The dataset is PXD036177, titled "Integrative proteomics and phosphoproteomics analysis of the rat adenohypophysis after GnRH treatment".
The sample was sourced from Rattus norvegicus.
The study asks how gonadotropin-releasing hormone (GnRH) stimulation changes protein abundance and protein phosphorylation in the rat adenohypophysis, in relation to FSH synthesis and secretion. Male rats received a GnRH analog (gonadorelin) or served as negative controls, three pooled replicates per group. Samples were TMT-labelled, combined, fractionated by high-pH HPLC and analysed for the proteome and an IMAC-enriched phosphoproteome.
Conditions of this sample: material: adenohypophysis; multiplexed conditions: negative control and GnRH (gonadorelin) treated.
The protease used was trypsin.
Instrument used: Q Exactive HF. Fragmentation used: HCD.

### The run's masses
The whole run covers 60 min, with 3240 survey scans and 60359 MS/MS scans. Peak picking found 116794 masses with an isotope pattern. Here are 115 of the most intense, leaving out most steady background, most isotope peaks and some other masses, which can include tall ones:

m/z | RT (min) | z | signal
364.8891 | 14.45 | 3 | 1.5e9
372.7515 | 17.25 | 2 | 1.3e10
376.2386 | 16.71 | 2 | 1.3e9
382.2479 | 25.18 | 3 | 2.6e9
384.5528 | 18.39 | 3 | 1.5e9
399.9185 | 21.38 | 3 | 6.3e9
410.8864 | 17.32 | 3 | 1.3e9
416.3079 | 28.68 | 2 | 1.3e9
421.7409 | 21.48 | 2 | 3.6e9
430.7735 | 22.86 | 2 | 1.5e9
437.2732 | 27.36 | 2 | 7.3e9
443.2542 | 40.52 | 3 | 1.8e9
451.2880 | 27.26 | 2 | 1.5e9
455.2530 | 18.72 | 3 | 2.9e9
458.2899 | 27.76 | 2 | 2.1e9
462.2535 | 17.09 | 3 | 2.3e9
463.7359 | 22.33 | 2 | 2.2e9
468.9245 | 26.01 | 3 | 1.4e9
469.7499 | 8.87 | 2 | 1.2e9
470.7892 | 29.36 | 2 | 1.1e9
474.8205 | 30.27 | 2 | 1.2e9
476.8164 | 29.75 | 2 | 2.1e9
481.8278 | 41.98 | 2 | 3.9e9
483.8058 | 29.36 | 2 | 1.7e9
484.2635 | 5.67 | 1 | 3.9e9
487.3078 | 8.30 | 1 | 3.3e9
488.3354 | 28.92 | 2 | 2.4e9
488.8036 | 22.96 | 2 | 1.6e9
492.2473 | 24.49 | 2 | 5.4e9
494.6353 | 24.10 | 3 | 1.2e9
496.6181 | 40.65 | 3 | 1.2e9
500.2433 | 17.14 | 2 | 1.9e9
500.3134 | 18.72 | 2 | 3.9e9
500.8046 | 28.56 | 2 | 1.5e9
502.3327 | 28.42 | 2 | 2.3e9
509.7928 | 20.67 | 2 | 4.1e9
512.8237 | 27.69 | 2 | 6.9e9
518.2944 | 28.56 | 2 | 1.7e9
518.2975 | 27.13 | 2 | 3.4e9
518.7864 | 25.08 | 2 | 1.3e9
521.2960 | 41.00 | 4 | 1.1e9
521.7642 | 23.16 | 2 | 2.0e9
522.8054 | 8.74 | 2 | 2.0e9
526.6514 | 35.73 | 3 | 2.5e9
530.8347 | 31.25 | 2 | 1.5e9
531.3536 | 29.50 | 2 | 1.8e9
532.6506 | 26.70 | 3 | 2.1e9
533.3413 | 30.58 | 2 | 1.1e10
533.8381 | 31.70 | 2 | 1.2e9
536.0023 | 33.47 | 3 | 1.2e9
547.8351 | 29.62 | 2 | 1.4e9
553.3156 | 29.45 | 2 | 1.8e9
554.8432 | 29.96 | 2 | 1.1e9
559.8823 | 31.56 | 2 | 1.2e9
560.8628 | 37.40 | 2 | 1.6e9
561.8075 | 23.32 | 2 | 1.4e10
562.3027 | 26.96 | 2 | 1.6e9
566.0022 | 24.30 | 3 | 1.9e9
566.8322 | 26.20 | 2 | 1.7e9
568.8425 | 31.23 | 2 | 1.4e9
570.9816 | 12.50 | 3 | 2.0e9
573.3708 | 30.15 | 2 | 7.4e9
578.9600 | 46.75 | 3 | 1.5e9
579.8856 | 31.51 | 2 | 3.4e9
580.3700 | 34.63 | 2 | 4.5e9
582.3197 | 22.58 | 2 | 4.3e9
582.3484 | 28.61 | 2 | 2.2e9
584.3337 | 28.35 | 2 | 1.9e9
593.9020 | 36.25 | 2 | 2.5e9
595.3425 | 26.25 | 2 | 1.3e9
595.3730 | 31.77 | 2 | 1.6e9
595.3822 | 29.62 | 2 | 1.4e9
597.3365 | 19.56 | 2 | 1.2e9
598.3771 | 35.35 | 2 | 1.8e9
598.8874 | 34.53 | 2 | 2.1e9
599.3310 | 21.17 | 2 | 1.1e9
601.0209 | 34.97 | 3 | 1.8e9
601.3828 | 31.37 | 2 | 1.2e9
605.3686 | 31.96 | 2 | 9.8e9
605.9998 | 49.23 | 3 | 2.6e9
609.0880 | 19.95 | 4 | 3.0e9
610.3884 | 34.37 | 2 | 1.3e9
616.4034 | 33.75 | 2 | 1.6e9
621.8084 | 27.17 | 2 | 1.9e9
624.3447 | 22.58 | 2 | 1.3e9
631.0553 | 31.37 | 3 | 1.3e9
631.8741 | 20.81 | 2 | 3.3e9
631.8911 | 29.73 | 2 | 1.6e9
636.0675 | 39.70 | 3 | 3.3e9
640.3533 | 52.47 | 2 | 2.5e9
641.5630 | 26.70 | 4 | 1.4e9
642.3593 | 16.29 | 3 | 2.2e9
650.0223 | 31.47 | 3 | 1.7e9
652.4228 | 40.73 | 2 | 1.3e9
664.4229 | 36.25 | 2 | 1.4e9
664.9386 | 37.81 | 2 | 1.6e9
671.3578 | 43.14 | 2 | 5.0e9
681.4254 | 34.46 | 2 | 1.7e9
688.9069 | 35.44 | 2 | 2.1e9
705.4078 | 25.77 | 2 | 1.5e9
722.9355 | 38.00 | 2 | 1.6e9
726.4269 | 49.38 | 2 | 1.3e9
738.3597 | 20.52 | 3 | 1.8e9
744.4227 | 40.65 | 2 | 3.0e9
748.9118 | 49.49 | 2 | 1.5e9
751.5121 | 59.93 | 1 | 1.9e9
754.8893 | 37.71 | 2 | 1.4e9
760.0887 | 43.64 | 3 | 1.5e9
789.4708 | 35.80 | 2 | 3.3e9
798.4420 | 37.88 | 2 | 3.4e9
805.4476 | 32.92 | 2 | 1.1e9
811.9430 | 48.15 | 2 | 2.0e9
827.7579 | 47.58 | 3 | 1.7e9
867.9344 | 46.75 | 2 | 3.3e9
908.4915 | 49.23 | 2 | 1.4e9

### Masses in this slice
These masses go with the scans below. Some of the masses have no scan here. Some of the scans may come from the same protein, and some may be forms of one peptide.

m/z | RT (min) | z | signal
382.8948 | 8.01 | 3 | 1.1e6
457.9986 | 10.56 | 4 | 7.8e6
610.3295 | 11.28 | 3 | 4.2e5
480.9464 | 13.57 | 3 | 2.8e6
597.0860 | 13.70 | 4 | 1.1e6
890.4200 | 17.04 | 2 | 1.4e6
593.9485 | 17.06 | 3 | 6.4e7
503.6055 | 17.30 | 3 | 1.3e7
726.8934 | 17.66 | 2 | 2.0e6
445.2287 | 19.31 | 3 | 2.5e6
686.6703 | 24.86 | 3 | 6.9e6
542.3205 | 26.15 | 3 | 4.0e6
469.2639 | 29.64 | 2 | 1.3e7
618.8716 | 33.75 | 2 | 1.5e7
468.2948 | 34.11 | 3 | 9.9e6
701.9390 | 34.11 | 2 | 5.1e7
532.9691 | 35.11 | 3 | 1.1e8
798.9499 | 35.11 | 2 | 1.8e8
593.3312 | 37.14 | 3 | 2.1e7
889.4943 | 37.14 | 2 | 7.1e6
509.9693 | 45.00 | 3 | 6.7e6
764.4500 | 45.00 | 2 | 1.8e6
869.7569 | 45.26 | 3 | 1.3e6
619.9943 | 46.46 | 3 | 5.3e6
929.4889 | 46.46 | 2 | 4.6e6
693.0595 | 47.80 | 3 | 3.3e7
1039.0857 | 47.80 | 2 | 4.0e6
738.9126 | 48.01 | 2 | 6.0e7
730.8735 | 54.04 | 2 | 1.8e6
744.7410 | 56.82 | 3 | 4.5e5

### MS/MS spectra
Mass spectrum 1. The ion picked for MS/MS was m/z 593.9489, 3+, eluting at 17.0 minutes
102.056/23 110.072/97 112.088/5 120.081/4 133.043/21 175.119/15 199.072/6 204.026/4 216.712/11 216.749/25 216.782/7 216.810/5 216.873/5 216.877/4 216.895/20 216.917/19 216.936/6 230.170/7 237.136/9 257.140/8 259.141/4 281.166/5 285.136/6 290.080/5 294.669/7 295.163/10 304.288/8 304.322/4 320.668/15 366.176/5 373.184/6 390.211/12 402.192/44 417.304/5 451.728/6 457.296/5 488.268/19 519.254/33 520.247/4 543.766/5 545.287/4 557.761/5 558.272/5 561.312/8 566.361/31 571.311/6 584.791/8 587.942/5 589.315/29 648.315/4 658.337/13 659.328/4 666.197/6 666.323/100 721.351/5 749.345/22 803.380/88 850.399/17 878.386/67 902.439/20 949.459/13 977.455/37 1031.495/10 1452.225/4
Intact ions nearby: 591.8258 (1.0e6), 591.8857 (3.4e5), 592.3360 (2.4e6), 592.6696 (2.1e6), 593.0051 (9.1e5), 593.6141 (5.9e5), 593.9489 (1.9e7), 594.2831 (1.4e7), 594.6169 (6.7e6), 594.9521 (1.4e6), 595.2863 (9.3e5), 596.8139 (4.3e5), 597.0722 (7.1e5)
Fragment ions:
y1+: 175.119
y3+: 390.211
y4+: 519.254
y5+: 666.323
y6+: 803.380
y6++: 402.192
y7+: 902.439
y7++: 451.728
y8+: 1031.495
b3+: 488.268
b4+: 589.315
b5+: 749.345
b6+: 878.386
b7+: 977.455
b8++: 557.761
y2-NH3+: 259.141
y3-NH3+: 373.184
y5-H2O+: 648.315
b4-H2O+: 571.311
a5+: 721.351
a6+: 850.399
a7+: 949.459
p-H2O+++: 587.942
int VH: 237.136
int HF-CO: 257.140
int HF: 285.136
int C[Carbamidomethyl]E: 290.080
int EVH: 366.176
imm E: 102.056
imm H: 110.072
imm R-NH3: 112.088
imm F: 120.081
imm C(cam): 133.043
cleaved tag: 230.170
What it could be: {"[TMT6plex]-GSNTC[Carbamidomethyl]EVHFENTR": 0.99}
Source protein: Complex I assembly factor ACAD9, mitochondrial (Acad9, B1WC61)

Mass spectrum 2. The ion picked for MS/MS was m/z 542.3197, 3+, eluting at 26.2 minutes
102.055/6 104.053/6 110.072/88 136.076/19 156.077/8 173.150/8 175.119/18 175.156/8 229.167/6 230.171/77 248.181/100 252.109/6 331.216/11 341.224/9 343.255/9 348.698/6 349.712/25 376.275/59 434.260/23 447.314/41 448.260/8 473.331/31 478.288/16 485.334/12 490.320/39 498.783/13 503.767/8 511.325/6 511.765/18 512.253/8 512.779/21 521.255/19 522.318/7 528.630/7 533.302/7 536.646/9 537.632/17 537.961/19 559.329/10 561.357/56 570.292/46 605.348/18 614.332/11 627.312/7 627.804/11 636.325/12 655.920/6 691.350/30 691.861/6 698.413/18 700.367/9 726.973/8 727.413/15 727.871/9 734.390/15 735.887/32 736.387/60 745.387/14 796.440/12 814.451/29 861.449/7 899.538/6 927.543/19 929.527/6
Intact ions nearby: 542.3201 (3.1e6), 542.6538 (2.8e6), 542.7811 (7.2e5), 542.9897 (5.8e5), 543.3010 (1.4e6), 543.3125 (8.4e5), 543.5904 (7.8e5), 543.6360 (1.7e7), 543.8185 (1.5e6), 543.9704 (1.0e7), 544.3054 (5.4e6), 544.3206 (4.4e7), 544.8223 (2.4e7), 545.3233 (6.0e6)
Fragment ions:
y1+: 376.275
y2+: 447.314
y3+: 561.357
y4+: 698.413
y4++: 349.712
b1+: 331.216
b4+: 614.332
b5+: 727.413
b6+: 814.451
b7+: 927.543
b6-H2O+: 796.440
a7+: 899.538
p-NH3+++: 536.646
imm E: 102.055
imm H: 110.072
cleaved tag: 230.171
What it could be: {"[TMT6plex]-TPEGLSLHNAK[TMT6plex]": 0.99}
Source protein: Zinc fingers and homeoboxes protein 3 (Zhx3, Q80Z36)

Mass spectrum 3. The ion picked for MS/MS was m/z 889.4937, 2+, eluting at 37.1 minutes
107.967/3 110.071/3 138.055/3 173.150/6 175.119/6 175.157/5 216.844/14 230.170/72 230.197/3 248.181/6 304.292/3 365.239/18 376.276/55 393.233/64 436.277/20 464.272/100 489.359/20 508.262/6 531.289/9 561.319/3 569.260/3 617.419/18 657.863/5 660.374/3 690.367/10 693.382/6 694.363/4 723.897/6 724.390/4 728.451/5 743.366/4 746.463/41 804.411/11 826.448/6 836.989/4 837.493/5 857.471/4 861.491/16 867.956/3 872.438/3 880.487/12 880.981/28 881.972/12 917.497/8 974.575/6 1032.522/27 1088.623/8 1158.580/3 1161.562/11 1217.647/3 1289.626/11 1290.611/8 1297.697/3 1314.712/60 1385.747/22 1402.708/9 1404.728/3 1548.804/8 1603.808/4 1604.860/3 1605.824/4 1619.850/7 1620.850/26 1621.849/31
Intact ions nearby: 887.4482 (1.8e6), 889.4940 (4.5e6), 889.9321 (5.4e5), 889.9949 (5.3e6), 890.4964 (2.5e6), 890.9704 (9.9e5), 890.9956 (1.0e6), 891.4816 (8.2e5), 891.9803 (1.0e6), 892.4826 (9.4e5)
Fragment ions:
y1+: 376.276
y2+: 489.359
y3+: 617.419
y4+: 746.463
y5+: 861.491
y6+: 974.575
y7+: 1088.623
y8+: 1217.647
y9+: 1314.712
y9++: 657.863
y10+: 1385.747
y10++: 693.382
b1+: 393.233
b2+: 464.272
b3+: 561.319
b4+: 690.367
b5+: 804.411
b6+: 917.497
b7+: 1032.522
b8+: 1161.562
b9+: 1289.626
b10+: 1402.708
y4-H2O+: 728.451
y9-NH3+: 1297.697
a1+: 365.239
a2+: 436.277
p-H2O++: 880.487
p-NH3++: 880.981
int PENLD: 569.260
cleaved tag: 230.170
What it could be: {"[TMT6plex]-YAPENLDEQIK[TMT6plex]": 0.99}
Source protein: Complex I assembly factor ACAD9, mitochondrial (Acad9, B1WC61)

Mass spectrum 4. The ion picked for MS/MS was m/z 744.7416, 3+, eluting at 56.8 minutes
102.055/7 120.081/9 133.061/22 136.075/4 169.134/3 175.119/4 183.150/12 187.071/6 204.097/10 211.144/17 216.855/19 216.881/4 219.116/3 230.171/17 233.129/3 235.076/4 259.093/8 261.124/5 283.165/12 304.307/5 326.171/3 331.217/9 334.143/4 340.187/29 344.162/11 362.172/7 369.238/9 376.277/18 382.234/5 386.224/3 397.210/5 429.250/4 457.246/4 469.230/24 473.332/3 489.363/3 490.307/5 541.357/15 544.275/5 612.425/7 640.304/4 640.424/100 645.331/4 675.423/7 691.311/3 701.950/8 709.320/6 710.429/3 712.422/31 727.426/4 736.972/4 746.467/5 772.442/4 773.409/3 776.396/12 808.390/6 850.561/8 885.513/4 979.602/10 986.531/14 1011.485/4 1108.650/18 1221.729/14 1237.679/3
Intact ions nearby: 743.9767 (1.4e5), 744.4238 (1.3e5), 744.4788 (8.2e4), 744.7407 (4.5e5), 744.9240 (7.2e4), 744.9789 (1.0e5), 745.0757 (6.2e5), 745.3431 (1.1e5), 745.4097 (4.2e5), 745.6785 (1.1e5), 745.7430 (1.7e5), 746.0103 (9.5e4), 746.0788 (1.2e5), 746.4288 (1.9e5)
Fragment ions:
y1+: 133.061
y2+: 204.097
y9+: 1011.485
b1+: 331.217
b3+: 541.357
b4+: 640.424
b6+: 850.561
b7+: 979.602
b8+: 1108.650
b9+: 1221.729
y2-NH3+: 187.071
a4+: 612.425
int SM[Oxidation]V: 334.143
int PLE: 340.187
int PYT-H2O: 344.162
int PYT: 362.172
int PLEE: 469.230
int PYTLSM[Oxidation]: 709.320
imm E: 102.055
imm Y: 136.075
cleaved tag: 230.171
What it could be: {"[TMT6plex]-TPIVPLEELPYTLSM[Oxidation]VAN": 0.75, "[TMT6plex]-TPIVPLEELP[Oxidation]YTLSMVAN": 0.25}
The fragments leave the site open.
Source protein: von Willebrand factor A domain-containing protein 5A (Vwa5al1, D4A1U8)

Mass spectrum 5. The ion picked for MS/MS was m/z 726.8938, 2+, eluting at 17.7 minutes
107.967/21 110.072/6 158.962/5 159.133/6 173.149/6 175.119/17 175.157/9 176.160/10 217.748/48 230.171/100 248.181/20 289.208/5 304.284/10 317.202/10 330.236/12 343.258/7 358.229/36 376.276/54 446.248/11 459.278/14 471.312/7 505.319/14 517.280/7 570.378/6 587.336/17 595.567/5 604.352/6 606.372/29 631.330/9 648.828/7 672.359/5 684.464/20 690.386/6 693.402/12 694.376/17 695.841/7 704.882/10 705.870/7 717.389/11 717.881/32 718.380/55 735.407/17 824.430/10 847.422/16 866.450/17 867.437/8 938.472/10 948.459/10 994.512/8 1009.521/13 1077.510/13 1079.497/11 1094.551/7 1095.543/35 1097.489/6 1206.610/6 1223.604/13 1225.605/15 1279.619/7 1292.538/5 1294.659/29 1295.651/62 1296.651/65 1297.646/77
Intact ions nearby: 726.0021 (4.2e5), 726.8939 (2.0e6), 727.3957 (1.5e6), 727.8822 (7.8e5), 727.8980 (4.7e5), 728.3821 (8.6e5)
Fragment ions:
y1+: 376.276
y2+: 505.319
y3+: 606.372
y4+: 735.407
y5+: 866.450
y6+: 994.512
y7+: 1095.543
b1+: 358.229
b2+: 459.278
b3+: 587.336
b4+: 718.380
b5+: 847.422
b6+: 948.459
b7+: 1077.510
y4-H2O+: 717.389
a1+: 330.236
a4+: 690.386
p-H2O++: 717.881
cleaved tag: 230.171
What it could be: {"[TMT6plex]-QTQMETEK[TMT6plex]": 0.99}
Source protein: Presequence protease, mitochondrial (Pitrm1, A0A0G2K6D5)
Looks chimeric with: [TMT6plex]-SEANMSTEK[TMT6plex], charge 2, m/z 727.88; its peaks: b2+ 446.248, b3+ 517.280, b4+ 631.330, y4+ 693.402, y7+ 1009.521

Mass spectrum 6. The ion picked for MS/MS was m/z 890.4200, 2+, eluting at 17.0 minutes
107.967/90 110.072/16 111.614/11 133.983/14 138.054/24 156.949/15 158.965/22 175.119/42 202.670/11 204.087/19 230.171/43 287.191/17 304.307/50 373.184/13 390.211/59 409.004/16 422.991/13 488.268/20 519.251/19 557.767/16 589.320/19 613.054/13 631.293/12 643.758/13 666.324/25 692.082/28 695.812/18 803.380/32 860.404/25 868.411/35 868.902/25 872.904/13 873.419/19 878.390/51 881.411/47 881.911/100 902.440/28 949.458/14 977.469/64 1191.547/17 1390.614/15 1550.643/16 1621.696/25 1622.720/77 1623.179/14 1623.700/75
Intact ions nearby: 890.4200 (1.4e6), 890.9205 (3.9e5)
Same neutral mass as scan 1, in a different charge state and at about the same time. The peaks in common include that scan's b7+, b8++, y1+, y3+, y4+, y5+, y6+ and y7+.
Fragment ions:
y1+: 175.119
y3+: 390.211
y4+: 519.251
y5+: 666.324
y6+: 803.380
y7+: 902.440
b1+: 287.191
b3+: 488.268
b4+: 589.320
b6+: 878.390
b7+: 977.469
b8++: 557.767
b9++: 631.293
b10+: 1390.614
b10++: 695.812
y3-NH3+: 373.184
a7+: 949.458
p-H2O++: 881.411
p-NH3++: 881.911
imm H: 110.072
cleaved tag: 230.171
What it could be: {"[TMT6plex]-GSNTC[Carbamidomethyl]EVHFENTR": 0.99}
Source protein: Complex I assembly factor ACAD9, mitochondrial (Acad9, B1WC61)

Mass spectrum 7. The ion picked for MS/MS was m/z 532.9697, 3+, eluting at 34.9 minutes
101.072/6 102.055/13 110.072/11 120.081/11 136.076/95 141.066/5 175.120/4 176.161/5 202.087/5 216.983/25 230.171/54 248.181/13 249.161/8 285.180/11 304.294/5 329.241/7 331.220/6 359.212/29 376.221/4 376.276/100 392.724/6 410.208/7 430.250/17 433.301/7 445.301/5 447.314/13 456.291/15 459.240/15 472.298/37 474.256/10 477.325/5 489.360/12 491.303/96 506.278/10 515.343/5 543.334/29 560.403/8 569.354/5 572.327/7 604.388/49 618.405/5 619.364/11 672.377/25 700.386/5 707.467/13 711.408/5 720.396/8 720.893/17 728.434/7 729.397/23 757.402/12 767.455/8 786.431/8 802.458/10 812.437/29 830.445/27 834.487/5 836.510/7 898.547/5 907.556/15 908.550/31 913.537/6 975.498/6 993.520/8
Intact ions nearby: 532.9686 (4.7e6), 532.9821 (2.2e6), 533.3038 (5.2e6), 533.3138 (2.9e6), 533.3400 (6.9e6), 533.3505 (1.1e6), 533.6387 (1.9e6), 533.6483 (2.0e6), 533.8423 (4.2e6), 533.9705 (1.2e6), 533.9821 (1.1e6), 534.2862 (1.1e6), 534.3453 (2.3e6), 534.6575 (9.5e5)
Fragment ions:
y1+: 376.276
y2+: 491.303
y3+: 604.388
y4+: 767.455
b1+: 359.212
b2+: 430.250
b3+: 543.334
b4+: 672.377
b5+: 729.397
b6+: 830.445
b6-H2O+: 812.437
b7-H2O+: 975.498
a1+: 331.220
a3+: 515.343
imm E: 102.055
imm Y: 136.076
cleaved tag: 230.171
What it could be: {"[TMT6plex]-EAIEGTYIDK[TMT6plex]": 0.99}
Source protein: Small ribosomal subunit protein uS17 (Rps11, P62282)

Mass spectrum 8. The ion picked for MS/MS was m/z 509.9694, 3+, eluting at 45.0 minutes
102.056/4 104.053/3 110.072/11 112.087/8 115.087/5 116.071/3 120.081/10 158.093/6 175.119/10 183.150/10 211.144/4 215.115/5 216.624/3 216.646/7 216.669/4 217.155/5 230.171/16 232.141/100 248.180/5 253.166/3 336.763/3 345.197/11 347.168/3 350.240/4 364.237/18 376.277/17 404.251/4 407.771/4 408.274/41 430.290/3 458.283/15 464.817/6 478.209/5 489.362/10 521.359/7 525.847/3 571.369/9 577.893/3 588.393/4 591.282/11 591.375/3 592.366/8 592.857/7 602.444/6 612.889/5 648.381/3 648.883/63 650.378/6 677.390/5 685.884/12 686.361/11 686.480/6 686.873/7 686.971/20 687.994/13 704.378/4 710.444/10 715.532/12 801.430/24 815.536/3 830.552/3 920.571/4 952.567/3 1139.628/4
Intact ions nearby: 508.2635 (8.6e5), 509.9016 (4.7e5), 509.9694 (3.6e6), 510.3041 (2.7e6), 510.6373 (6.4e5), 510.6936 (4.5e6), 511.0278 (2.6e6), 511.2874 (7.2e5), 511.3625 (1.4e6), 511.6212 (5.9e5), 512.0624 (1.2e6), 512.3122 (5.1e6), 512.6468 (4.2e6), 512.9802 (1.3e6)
Fragment ions:
y1+: 175.119
y2+: 232.141
y3+: 347.168
y4+: 478.209
y6+: 704.378
y7+: 801.430
b1+: 345.197
b2+: 458.283
b3+: 571.369
b4++: 364.237
b7++: 525.847
b9++: 648.883
b10++: 677.390
y1-NH3+: 158.093
y2-NH3+: 215.115
y6-H2O+: 686.361
b4-NH3+: 710.444
b5-NH3++: 404.251
b6-NH3+: 920.571
a2+: 430.290
int PI-CO: 183.150
int PI: 211.144
imm M: 104.053
imm R-NH3: 112.087
cleaved tag: 230.171
What it could be: {"[TMT6plex]-DILRPILMDGR": 0.99}
Source protein: von Willebrand factor A domain-containing protein 5A (Vwa5al1, D4A1U8)
Looks chimeric with: [TMT6plex]-K[TMT6plex]IDILLK[TMT6plex], charge 3, m/z 510.69; its peaks: y1+ 376.277, y2+ 489.362, y3+ 602.444, y4+ 715.532, b3+ 815.536, y5+ 830.552

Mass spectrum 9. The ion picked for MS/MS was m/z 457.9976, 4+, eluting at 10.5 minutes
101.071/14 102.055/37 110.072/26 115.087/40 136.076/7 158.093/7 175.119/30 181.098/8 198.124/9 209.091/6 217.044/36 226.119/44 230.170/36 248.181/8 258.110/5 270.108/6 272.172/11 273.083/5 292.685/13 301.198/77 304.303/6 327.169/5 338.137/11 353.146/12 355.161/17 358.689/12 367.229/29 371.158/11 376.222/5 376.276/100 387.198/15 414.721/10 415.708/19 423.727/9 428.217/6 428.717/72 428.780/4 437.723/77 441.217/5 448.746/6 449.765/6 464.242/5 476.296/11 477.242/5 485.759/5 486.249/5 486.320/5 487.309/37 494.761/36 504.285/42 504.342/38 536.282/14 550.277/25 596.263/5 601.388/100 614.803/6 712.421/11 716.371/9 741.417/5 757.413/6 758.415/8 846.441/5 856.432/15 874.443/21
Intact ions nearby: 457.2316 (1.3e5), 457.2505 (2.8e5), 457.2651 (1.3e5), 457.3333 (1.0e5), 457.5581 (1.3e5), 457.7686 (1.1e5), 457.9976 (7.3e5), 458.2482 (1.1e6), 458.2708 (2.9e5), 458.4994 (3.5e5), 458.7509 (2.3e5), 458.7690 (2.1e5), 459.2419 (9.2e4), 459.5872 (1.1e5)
Fragment ions:
y1+: 376.276
y2+: 504.342
y3+: 601.388
y3++: 301.198
b1+: 367.229
b2+: 504.285
b4+: 716.371
b4++: 358.689
b5++: 387.198
b6+: 874.443
b6++: 437.723
b7++: 486.249
b8++: 550.277
b9++: 614.803
y2-NH3+: 487.309
y3-NH3++: 292.685
y4-H2O+: 712.421
b6-H2O+: 856.432
b6-H2O++: 428.717
b7-H2O++: 477.242
a2+: 476.296
a6+: 846.441
int PQ-CO: 198.124
int PQ: 226.119
int QE: 258.110
int PN[Deamidated]G: 270.108
int TPQ: 327.169
int PQE: 355.161
int PN[Deamidated]GT: 371.158
imm Q: 101.071
imm E: 102.055
imm H: 110.072
cleaved tag: 230.170
What it could be: {"[TMT6plex]-HHPN[Deamidated]GTPQEPQK[TMT6plex]": 0.95}
Source protein: von Willebrand factor A domain-containing protein 5A (Vwa5al1, D4A1U8)

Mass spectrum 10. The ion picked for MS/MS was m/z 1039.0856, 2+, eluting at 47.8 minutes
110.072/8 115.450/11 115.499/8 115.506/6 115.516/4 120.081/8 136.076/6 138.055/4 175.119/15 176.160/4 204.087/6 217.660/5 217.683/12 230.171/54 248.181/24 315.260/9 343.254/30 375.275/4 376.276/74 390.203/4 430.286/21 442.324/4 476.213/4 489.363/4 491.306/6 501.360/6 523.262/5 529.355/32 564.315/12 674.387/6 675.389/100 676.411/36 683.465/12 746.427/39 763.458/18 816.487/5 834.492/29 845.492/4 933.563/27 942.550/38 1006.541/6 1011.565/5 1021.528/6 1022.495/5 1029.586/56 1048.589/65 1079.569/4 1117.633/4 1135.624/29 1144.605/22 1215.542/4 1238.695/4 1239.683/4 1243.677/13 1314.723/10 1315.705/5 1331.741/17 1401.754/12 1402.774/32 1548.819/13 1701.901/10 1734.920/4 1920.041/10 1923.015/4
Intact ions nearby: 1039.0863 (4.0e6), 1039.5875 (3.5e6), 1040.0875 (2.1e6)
Fragment ions:
y1+: 376.276
y2+: 491.306
y4+: 675.389
y5+: 746.427
y6+: 845.492
y7+: 942.550
y8+: 1029.586
y9+: 1144.605
y10+: 1243.677
y11+: 1314.723
y12+: 1401.754
y13+: 1548.819
y15+: 1734.920
b1+: 343.254
b2+: 430.286
b3+: 529.355
b5+: 763.458
b6+: 834.492
b7+: 933.563
b8+: 1048.589
b9+: 1135.624
b11+: 1331.741
b12+: 1402.774
b15+: 1701.901
y8-H2O+: 1011.565
b6-H2O+: 816.487
a1+: 315.260
a3+: 501.360
imm F: 120.081
cleaved tag: 230.171
What it could be: {"[TMT6plex]-LSVFSAVDSPVAPSDK[TMT6plex]": 0.99}
Source protein: Presequence protease, mitochondrial (Pitrm1, A0A0G2K6D5)

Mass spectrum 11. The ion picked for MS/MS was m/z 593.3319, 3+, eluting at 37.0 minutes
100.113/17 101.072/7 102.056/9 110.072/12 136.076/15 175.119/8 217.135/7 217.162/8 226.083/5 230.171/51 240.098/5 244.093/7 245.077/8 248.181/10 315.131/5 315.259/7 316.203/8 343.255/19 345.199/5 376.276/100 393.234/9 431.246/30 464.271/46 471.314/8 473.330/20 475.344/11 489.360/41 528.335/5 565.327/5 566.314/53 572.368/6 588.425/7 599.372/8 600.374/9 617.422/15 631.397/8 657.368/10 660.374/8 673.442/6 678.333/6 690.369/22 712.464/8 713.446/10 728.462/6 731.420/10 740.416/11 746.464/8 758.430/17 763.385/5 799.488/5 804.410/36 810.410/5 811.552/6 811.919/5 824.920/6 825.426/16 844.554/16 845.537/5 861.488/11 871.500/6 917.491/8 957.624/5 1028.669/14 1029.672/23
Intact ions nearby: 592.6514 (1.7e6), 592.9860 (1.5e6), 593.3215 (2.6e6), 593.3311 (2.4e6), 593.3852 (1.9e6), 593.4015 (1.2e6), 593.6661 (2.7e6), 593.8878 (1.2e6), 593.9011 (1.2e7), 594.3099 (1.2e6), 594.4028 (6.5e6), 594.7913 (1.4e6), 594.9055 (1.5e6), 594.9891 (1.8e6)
The same neutral mass as scan 3, at another charge and at about the same time. Recurring here: scan 3's b4+, b5+, b6+, y1+, y2+, y3+, y4+ and y5+.
Fragment ions:
y1+: 376.276
y2+: 489.360
y3+: 617.422
y4+: 746.464
y5+: 861.488
y5++: 431.246
b1+: 393.234
b2+: 464.271
b4+: 690.369
b5+: 804.410
b6+: 917.491
imm Q: 101.072
imm E: 102.056
imm Y: 136.076
cleaved tag: 230.171
What it could be: {"[TMT6plex]-YAPENLDEQIK[TMT6plex]": 0.99}
Source protein: Complex I assembly factor ACAD9, mitochondrial (Acad9, B1WC61)

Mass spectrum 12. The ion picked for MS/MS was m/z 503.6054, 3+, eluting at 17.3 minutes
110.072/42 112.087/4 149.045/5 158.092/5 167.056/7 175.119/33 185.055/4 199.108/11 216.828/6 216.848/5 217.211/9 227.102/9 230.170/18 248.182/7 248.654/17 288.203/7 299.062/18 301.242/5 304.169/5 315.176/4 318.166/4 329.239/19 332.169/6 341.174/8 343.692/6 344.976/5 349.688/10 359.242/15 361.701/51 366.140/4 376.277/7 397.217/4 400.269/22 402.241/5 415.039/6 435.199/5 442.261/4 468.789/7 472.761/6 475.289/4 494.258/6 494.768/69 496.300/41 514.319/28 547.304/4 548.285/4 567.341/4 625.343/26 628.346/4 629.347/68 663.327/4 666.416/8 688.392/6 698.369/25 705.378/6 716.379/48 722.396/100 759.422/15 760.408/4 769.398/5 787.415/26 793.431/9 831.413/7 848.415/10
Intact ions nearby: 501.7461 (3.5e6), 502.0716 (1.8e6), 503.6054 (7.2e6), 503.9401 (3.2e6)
Fragment ions:
y1+: 175.119
y2+: 288.203
y3+: 359.242
y4+: 496.300
y4++: 248.654
y5+: 625.343
y6+: 722.396
y6++: 361.701
y7+: 793.431
y7++: 397.217
b1+: 329.239
b3+: 514.319
b4+: 629.347
b5+: 716.379
b6+: 787.415
y1-NH3+: 158.092
y5-H2O++: 304.169
b5-H2O+: 698.369
b6-H2O+: 769.398
a1+: 301.242
a6+: 759.422
int PE-CO: 199.108
int PE: 227.102
int APEH: 435.199
int PEHAL: 548.285
imm H: 110.072
imm R-NH3: 112.087
cleaved tag: 230.170
What it could be: {"[TMT6plex]-VANDSAPEHALR": 0.99}
Source protein: Ragulator complex protein LAMTOR3 (Lamtor3, Q5U204)

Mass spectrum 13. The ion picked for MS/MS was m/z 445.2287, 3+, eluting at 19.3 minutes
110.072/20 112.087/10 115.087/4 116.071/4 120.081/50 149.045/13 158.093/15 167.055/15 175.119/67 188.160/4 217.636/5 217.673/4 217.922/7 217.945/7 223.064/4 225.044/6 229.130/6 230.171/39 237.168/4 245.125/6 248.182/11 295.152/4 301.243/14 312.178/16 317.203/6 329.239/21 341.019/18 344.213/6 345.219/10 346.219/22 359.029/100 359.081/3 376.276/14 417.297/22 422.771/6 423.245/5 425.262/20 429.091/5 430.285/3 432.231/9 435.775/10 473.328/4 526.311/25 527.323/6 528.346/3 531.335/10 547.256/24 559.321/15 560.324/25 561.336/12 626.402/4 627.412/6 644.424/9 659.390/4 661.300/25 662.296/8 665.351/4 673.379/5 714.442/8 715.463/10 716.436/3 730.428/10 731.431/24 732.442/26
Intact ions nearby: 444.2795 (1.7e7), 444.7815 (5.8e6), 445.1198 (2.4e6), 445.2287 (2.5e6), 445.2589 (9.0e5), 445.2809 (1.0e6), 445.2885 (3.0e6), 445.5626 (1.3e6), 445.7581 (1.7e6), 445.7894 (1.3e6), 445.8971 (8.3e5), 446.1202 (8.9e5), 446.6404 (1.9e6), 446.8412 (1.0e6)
Fragment ions:
y1+: 175.119
y2+: 312.178
y3+: 425.262
y4+: 526.311
y5+: 673.379
b1+: 317.203
b2+: 432.231
b3+: 547.256
b4+: 661.300
y1-NH3+: 158.093
y2-NH3+: 295.152
imm H: 110.072
imm R-NH3: 112.087
imm F: 120.081
cleaved tag: 230.171
What it could be: {"[TMT6plex]-SDDNFTIHR": 0.99}
Source protein: von Willebrand factor A domain-containing protein 5A (Vwa5al1, D4A1U8)

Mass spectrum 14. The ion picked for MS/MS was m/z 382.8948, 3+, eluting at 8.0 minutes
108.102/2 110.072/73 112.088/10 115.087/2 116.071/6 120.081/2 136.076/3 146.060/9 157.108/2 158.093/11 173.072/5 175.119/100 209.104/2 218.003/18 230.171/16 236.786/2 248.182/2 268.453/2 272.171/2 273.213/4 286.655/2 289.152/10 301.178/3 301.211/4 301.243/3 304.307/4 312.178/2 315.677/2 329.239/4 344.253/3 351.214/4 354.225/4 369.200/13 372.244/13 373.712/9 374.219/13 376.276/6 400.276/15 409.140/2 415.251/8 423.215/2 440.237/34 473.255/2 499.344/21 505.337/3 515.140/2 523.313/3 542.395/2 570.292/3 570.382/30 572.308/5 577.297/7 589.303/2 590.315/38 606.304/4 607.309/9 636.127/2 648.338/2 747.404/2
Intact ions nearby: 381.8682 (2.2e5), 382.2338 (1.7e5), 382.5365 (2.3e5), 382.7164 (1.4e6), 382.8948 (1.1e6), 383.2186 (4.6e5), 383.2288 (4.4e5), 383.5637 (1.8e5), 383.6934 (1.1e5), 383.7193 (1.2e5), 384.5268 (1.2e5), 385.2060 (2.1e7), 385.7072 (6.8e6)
Fragment ions:
y1+: 175.119
y2+: 312.178
y3+: 369.200
y4+: 440.237
y5+: 577.297
y5++: 289.152
y6+: 648.338
y7+: 747.404
b1+: 329.239
b2+: 400.276
b3+: 499.344
b4+: 570.382
b5++: 354.225
y1-H2O+: 157.108
y1-NH3+: 158.093
y4-NH3+: 423.215
a1+: 301.243
int AH: 209.104
imm H: 110.072
imm R-NH3: 112.088
cleaved tag: 230.171
What it could be: {"[TMT6plex]-VAVAHAGHR": 0.99}
Source protein: Ankyrin repeat- and BTB/POZ domain-containing protein 3 (Abtb3, D4AC89)

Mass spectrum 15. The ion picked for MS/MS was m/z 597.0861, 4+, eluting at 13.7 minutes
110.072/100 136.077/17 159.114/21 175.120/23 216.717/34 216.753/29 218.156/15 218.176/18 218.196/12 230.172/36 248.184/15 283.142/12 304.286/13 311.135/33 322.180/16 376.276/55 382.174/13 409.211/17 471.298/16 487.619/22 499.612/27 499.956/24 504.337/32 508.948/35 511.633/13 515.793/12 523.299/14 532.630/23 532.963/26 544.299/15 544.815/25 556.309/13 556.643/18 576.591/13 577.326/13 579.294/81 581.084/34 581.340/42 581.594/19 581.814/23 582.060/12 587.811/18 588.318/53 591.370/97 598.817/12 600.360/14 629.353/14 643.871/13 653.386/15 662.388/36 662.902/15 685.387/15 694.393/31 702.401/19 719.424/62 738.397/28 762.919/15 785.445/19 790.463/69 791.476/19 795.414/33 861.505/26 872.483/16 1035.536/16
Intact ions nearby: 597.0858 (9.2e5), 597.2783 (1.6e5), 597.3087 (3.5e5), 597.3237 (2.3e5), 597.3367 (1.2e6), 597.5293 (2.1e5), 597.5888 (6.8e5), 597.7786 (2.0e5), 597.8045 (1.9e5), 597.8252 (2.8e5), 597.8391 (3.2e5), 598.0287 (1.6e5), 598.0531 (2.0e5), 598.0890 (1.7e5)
Fragment ions:
y1+: 376.276
y2+: 504.337
y3+: 591.370
y4+: 719.424
y5+: 790.463
y6+: 861.505
b4++: 471.298
b5++: 544.815
b7++: 643.871
b8++: 694.393
b9++: 762.919
b9+++: 508.948
b10+++: 532.630
b11+++: 556.309
y4-NH3+: 702.401
b8-H2O++: 685.387
p-CH4SO++++: 581.084
int PTTHAA: 579.294
imm H: 110.072
cleaved tag: 230.172
b10+++ isotope: 532.963
b11+++ isotope: 556.643
p-CH4SO++++ isotope: 581.340
p-CH4SO++++ 2nd isotope: 581.594
What it could be: {"[TMT6plex]-EK[TMT6plex]PQM[Oxidation]PTTHAAQSQK[TMT6plex]": 0.99}
Source protein: Ubiquitin-associated protein 2 (Ubap2, A0A0G2JYI7)

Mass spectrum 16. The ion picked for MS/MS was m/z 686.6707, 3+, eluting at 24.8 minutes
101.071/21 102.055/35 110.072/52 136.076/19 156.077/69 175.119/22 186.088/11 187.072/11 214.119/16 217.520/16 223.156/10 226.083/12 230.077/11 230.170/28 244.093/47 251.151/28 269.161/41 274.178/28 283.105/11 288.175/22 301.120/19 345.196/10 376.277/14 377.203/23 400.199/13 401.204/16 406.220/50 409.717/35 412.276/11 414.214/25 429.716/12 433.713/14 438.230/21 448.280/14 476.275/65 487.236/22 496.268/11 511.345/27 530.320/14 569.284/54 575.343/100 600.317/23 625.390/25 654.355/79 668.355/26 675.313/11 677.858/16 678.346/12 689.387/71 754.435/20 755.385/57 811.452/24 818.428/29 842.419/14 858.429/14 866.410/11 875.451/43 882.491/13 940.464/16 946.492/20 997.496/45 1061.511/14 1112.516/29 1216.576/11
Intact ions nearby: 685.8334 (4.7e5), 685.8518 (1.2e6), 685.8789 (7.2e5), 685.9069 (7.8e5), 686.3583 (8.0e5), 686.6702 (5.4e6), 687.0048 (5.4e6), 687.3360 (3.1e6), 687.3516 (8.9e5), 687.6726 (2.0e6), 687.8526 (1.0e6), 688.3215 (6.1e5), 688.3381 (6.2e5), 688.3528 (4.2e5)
Fragment ions:
y1+: 156.077
y2+: 269.161
y3+: 406.220
y4+: 569.284
y5+: 668.355
y6+: 755.385
y8+: 940.464
y9+: 997.496
y10+: 1112.516
b1+: 377.203
b2+: 476.275
b3+: 575.343
b4+: 689.387
b5+: 818.428
b6+: 875.451
b7+: 946.492
b8+: 1061.511
y2-H2O+: 251.151
y7-NH3+: 866.410
y7-NH3++: 433.713
b2-CH4SO+: 412.276
b3-CH4SO+: 511.345
b4-CH4SO+: 625.390
b5-CH4SO+: 754.435
b6-CH4SO+: 811.452
b6-NH3+: 858.429
b7-CH4SO+: 882.491
a2+: 448.280
int GQ: 186.088
int EG: 187.072
int VN: 214.119
int NE-H2O: 226.083
int DGG: 230.077
int NE: 244.093
int VYH: 400.199
int YHI: 414.214
imm Q: 101.071
imm E: 102.055
imm H: 110.072
imm Y: 136.076
cleaved tag: 230.170
What it could be: {"[TMT6plex]-M[Oxidation]VVNEGADGGQSVYHIH": 0.99}
Source protein: Adenosine 5'-monophosphoramidase HINT1 (Hint1, P62959)

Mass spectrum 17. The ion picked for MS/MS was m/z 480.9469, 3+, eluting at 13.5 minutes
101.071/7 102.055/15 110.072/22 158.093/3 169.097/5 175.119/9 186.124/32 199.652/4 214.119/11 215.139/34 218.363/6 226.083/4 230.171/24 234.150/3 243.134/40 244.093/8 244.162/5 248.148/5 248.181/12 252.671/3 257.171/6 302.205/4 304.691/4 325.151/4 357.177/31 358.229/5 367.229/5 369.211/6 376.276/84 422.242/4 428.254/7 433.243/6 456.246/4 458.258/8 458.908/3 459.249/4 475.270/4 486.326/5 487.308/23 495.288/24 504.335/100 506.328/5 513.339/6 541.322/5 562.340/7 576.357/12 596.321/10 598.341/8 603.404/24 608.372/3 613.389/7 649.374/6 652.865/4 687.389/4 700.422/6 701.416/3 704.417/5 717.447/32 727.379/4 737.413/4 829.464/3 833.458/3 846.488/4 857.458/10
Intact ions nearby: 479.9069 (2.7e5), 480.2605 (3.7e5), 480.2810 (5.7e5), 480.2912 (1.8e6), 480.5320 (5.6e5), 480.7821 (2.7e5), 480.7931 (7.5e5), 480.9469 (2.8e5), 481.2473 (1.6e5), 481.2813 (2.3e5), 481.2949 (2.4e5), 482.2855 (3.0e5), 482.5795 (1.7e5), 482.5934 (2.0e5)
Fragment ions:
y1+: 376.276
y2+: 504.335
y2++: 252.671
y4+: 704.417
b1+: 367.229
b2+: 495.288
b2++: 248.148
b4+: 737.413
b4++: 369.211
y2-H2O+: 486.326
y2-NH3+: 487.308
y4-NH3+: 687.389
p-NH3+++: 475.270
imm Q: 101.071
imm E: 102.055
imm H: 110.072
cleaved tag: 230.171
What it could be: {"[TMT6plex]-HQELEAQK[TMT6plex]": 0.35, "[TMT6plex]-HQLEEAQK[TMT6plex]": 0.15}
The peaks leave doubt about the order of one residue pair.
Source protein: Cilia- and flagella-associated protein 74 (Cfap74, A0A8I6AGS2), if the peptide is right

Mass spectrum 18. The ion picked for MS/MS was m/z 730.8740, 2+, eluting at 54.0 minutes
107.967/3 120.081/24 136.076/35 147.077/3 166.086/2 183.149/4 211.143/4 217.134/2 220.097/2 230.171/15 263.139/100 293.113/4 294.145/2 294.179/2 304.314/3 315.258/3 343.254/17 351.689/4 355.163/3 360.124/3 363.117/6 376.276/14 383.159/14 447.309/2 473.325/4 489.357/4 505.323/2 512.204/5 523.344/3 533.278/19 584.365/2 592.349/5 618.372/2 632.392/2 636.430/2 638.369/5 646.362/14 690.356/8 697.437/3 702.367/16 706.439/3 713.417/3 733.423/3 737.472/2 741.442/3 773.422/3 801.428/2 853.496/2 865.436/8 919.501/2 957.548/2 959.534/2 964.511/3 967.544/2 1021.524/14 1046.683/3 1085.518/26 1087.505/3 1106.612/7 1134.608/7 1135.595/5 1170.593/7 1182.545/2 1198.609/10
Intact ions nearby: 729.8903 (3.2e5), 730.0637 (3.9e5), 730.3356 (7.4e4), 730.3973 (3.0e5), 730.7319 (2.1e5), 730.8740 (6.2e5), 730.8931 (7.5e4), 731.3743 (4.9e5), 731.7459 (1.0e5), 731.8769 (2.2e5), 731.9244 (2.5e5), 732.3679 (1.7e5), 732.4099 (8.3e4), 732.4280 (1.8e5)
Fragment ions:
y1+: 166.086
y2+: 263.139
b1+: 343.254
b4+: 702.367
b5+: 865.436
b7+: 1085.518
b8+: 1198.609
b3-CH4SO+: 523.344
b4-CH4SO+: 638.369
b7-CH4SO+: 1021.524
b8-CH4SO+: 1134.608
a1+: 315.258
int IP-CO: 183.149
int IP: 211.143
int PM[Oxidation]D: 360.124
imm F: 120.081
imm Y: 136.076
cleaved tag: 230.171
What it could be: {"[TMT6plex]-LPM[Oxidation]DYYGIPF": 0.85, "[TMT6plex]-LP[Oxidation]MDYYGIPF": 0.15}
The fragments leave the site open.
Source protein: Ubiquitin-associated protein 2 (Ubap2, A0A0G2JYI7)

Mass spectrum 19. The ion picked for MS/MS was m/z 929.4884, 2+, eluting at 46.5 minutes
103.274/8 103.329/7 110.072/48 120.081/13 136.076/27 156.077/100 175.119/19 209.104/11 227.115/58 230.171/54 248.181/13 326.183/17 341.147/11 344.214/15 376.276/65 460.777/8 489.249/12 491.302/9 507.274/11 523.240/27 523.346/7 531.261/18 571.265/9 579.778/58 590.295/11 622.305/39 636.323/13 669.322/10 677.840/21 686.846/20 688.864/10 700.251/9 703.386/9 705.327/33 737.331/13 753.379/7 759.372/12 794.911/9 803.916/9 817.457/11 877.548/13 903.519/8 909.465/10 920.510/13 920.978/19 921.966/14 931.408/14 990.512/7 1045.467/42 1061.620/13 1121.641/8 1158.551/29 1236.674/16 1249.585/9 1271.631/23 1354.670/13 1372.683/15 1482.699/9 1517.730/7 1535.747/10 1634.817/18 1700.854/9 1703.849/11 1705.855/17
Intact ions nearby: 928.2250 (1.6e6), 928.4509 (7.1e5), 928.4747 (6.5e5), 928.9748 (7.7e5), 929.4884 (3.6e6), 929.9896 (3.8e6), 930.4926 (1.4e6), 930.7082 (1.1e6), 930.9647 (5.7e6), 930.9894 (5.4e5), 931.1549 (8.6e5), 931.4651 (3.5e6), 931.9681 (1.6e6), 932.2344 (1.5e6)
Fragment ions:
y1+: 376.276
y2+: 491.302
y7+: 1121.641
y8+: 1236.674
b1+: 344.214
b2+: 507.274
b3+: 622.305
b4+: 737.331
b10+: 1482.699
p-NH3++: 920.978
imm F: 120.081
imm Y: 136.076
cleaved tag: 230.171
What it could be: {"[TMT6plex]-NYN[Deamidated]DELQFLDK[TMT6plex]": 0.99}
Source protein: RNA-splicing ligase RtcB homolog (Rtcb, Q6AYT3)

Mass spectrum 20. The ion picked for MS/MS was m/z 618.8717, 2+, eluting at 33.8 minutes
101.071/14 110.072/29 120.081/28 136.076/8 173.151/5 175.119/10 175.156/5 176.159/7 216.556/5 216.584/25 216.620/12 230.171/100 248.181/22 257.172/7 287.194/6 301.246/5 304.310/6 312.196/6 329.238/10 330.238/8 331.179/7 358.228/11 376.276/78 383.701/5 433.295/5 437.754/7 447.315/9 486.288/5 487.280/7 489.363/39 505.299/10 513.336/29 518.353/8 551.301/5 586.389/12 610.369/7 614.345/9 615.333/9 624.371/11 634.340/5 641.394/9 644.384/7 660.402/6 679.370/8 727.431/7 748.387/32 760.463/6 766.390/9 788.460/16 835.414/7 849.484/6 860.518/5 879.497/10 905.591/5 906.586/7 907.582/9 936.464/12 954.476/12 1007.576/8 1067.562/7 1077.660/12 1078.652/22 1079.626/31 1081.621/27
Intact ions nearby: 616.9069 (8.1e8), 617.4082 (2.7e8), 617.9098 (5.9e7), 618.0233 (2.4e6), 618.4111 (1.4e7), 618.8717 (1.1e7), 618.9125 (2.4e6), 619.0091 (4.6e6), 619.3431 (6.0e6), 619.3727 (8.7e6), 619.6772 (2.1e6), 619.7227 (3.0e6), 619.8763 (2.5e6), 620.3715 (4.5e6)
Fragment ions:
y1+: 376.276
y2+: 489.363
b1+: 287.194
b2+: 358.228
b3+: 505.299
b5+: 748.387
a2+: 330.238
p-NH3++: 610.369
imm Q: 101.071
imm F: 120.081
cleaved tag: 230.171
What it could be: {"[TMT6plex]-GAFQDLK[TMT6plex]": 0.55}
Source protein: Slit homolog 3 protein (Slit3, O88280), if the peptide is right
Looks chimeric with: [TMT6plex]-SFSQSSTLFQHK[TMT6plex], charge 3, m/z 619.01; its peaks: y2+ 513.336, b3+ 551.301, y3+ 641.394, y4+ 788.460, b7+ 954.476, b8+ 1067.562

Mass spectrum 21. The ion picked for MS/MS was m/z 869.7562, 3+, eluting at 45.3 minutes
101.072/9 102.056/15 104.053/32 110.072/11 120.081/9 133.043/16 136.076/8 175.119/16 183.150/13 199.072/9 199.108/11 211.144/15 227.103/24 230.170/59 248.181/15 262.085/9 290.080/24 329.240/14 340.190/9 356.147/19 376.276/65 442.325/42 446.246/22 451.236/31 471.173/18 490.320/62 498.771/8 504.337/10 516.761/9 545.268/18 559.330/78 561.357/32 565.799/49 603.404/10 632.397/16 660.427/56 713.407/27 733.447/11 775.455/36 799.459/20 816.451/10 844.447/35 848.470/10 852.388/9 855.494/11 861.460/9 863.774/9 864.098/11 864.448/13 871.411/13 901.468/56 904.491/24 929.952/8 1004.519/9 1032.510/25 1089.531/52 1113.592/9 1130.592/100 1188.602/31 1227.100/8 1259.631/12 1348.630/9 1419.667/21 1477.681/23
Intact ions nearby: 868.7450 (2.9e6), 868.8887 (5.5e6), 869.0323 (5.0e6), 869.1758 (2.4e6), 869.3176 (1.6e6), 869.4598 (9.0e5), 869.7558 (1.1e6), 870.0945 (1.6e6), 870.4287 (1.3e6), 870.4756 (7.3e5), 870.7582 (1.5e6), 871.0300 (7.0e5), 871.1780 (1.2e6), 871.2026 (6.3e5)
Fragment ions:
y1+: 376.276
y2+: 490.320
y3+: 603.404
y4+: 660.427
y5+: 775.455
y6+: 904.491
y8+: 1130.592
y8++: 565.799
y9+: 1259.631
y10+: 1419.667
b2+: 446.246
b3+: 559.330
b5+: 713.407
b6+: 844.447
b7+: 901.468
b8+: 1032.510
b9+: 1089.531
b10+: 1188.602
b11+: 1348.630
b12+: 1477.681
a6+: 816.451
a8+: 1004.519
int LP-CO: 183.150
int EP-CO: 199.108
int LP: 211.144
int EP: 227.103
int C[Carbamidomethyl]E-CO: 262.085
int C[Carbamidomethyl]E: 290.080
int ELP: 340.190
int EPE: 356.147
int PEED: 471.173
imm E: 102.056
imm M: 104.053
imm C(cam): 133.043
cleaved tag: 230.170
What it could be: {"[TMT6plex]-SELPGMGMGVC[Carbamidomethyl]EPEEDGLNK[TMT6plex]": 0.99}
Source protein: Zinc fingers and homeoboxes protein 3 (Zhx3, Q80Z36)

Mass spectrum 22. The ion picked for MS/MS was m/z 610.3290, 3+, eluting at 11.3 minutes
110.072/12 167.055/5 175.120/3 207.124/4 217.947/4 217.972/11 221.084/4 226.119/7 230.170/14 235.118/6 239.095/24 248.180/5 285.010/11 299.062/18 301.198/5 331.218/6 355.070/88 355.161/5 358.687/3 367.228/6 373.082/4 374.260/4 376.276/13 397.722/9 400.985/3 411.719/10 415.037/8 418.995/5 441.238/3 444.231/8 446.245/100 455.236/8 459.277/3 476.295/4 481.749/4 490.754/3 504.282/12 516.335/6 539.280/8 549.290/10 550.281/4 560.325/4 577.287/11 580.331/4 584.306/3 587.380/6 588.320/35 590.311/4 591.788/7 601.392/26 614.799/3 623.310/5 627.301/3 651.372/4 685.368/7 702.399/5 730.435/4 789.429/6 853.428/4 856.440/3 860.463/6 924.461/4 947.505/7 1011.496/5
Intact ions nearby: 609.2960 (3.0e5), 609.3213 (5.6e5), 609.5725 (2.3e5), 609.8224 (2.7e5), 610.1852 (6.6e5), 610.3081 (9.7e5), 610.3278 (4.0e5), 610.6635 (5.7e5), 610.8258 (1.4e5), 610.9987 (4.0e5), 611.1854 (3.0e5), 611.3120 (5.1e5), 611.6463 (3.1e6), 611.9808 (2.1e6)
Same neutral mass as scan 9, at another charge. The peaks in common include that scan's b1+, b2+, b4++, b8++, b9++, y1+, y3+ and y3++.
Fragment ions:
y1+: 376.276
y3+: 601.392
y3++: 301.198
y4+: 730.435
b1+: 367.228
b2+: 504.282
b4++: 358.687
b8++: 550.281
b9++: 614.799
b6-H2O+: 856.440
a2+: 476.295
imm H: 110.072
cleaved tag: 230.170
What it could be: {"[TMT6plex]-HHPN[Deamidated]GTPQEPQK[TMT6plex]": 0.95}
Source protein: von Willebrand factor A domain-containing protein 5A (Vwa5al1, D4A1U8)

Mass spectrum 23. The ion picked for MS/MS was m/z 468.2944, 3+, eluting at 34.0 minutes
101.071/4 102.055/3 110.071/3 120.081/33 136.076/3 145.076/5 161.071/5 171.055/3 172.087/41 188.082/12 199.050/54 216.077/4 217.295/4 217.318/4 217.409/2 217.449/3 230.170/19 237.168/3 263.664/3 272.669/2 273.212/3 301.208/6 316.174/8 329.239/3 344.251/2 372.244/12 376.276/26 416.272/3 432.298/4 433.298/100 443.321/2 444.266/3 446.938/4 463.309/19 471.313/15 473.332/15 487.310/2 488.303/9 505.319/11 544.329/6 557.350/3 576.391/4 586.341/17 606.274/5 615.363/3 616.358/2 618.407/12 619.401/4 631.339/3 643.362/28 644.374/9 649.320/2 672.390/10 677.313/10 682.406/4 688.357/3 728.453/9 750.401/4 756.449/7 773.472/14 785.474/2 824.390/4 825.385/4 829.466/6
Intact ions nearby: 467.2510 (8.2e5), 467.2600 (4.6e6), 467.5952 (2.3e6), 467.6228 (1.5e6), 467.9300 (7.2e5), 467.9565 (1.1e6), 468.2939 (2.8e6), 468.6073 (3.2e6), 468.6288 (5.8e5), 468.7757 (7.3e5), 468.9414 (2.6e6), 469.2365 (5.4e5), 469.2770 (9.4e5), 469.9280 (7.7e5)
Fragment ions:
y1+: 376.276
y2+: 505.319
y3+: 618.407
b1+: 329.239
b2+: 416.272
b3+: 544.329
b4+: 672.390
b5+: 785.474
y2-H2O+: 487.310
imm Q: 101.071
imm E: 102.055
cleaved tag: 230.170
What it could be: {"[TMT6plex]-VSQQILEK[TMT6plex]": 0.90}
Source protein: Complex I assembly factor ACAD9, mitochondrial (Acad9, B1WC61)

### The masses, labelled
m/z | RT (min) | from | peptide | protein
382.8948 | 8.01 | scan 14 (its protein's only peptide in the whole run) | [TMT6plex]-VAVAHAGHR | Abtb3 (rests on one peptide)
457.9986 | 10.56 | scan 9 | [TMT6plex]-HHPN[Deamidated]GTPQEPQK[TMT6plex] | Vwa5al1
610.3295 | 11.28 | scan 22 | [TMT6plex]-HHPN[Deamidated]GTPQEPQK[TMT6plex] | Vwa5al1
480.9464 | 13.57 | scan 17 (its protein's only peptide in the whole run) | [TMT6plex]-HQELEAQK[TMT6plex] (only a guess) | Cfap74, if the peptide is right (rests on one peptide)
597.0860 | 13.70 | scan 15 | [TMT6plex]-EK[TMT6plex]PQM[Oxidation]PTTHAAQSQK[TMT6plex] | Ubap2
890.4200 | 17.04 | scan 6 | [TMT6plex]-GSNTC[Carbamidomethyl]EVHFENTR | Acad9
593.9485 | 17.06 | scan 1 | [TMT6plex]-GSNTC[Carbamidomethyl]EVHFENTR | Acad9
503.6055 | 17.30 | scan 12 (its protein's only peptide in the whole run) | [TMT6plex]-VANDSAPEHALR | Lamtor3 (rests on one peptide)
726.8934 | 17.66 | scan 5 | [TMT6plex]-QTQMETEK[TMT6plex] | Pitrm1
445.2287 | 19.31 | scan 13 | [TMT6plex]-SDDNFTIHR | Vwa5al1
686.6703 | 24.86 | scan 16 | [TMT6plex]-M[Oxidation]VVNEGADGGQSVYHIH | Hint1
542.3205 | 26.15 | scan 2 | [TMT6plex]-TPEGLSLHNAK[TMT6plex] | Zhx3
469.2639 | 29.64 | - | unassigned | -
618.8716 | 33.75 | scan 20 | [TMT6plex]-GAFQDLK[TMT6plex] (uncertain) | Slit3, if the peptide is right
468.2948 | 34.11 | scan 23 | [TMT6plex]-VSQQILEK[TMT6plex] | Acad9
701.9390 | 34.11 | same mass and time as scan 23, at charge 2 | [TMT6plex]-VSQQILEK[TMT6plex] | Acad9
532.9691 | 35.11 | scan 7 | [TMT6plex]-EAIEGTYIDK[TMT6plex] | Rps11
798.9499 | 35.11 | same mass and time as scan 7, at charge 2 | [TMT6plex]-EAIEGTYIDK[TMT6plex] | Rps11
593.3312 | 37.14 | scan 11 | [TMT6plex]-YAPENLDEQIK[TMT6plex] | Acad9
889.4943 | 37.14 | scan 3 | [TMT6plex]-YAPENLDEQIK[TMT6plex] | Acad9
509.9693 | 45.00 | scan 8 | [TMT6plex]-DILRPILMDGR | Vwa5al1
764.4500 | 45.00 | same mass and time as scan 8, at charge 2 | [TMT6plex]-DILRPILMDGR | Vwa5al1
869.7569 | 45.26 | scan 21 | [TMT6plex]-SELPGMGMGVC[Carbamidomethyl]EPEEDGLNK[TMT6plex] | Zhx3
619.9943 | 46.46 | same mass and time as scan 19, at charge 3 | [TMT6plex]-NYN[Deamidated]DELQFLDK[TMT6plex] | Rtcb
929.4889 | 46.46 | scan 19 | [TMT6plex]-NYN[Deamidated]DELQFLDK[TMT6plex] | Rtcb
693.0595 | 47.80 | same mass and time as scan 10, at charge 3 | [TMT6plex]-LSVFSAVDSPVAPSDK[TMT6plex] | Pitrm1
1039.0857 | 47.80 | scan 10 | [TMT6plex]-LSVFSAVDSPVAPSDK[TMT6plex] | Pitrm1
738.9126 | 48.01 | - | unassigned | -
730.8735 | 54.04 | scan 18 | [TMT6plex]-LPM[Oxidation]DYYGIPF (site uncertain) | Ubap2
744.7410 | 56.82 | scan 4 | [TMT6plex]-TPIVPLEELPYTLSM[Oxidation]VAN (site uncertain) | Vwa5al1

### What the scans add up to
- Scans 1, 3, 6, 11 and 23: 3 peptides of Complex I assembly factor ACAD9, mitochondrial (Acad9, B1WC61). These scans cover residues 271-283, 593-603 and 605-612 of its 625 residues.
- Scans 2 and 21: 2 peptides of Zinc fingers and homeoboxes protein 3 (Zhx3, Q80Z36). These scans cover residues 120-130 and 734-753 of its 951 residues.
- Scans 4, 8, 9, 13 and 22: 4 peptides of von Willebrand factor A domain-containing protein 5A (Vwa5al1, D4A1U8). These scans cover residues 285-302, 656-664, 724-734 and 765-776 of its 915 residues.
- Scans 5 and 10: 2 peptides of Presequence protease, mitochondrial (Pitrm1, A0A0G2K6D5). These scans cover residues 513-520 and 955-970 of its 1035 residues.
- Scans 15 and 18: 2 peptides of Ubiquitin-associated protein 2 (Ubap2, A0A0G2JYI7). These scans cover residues 33-47 and 864-873 of its 1147 residues.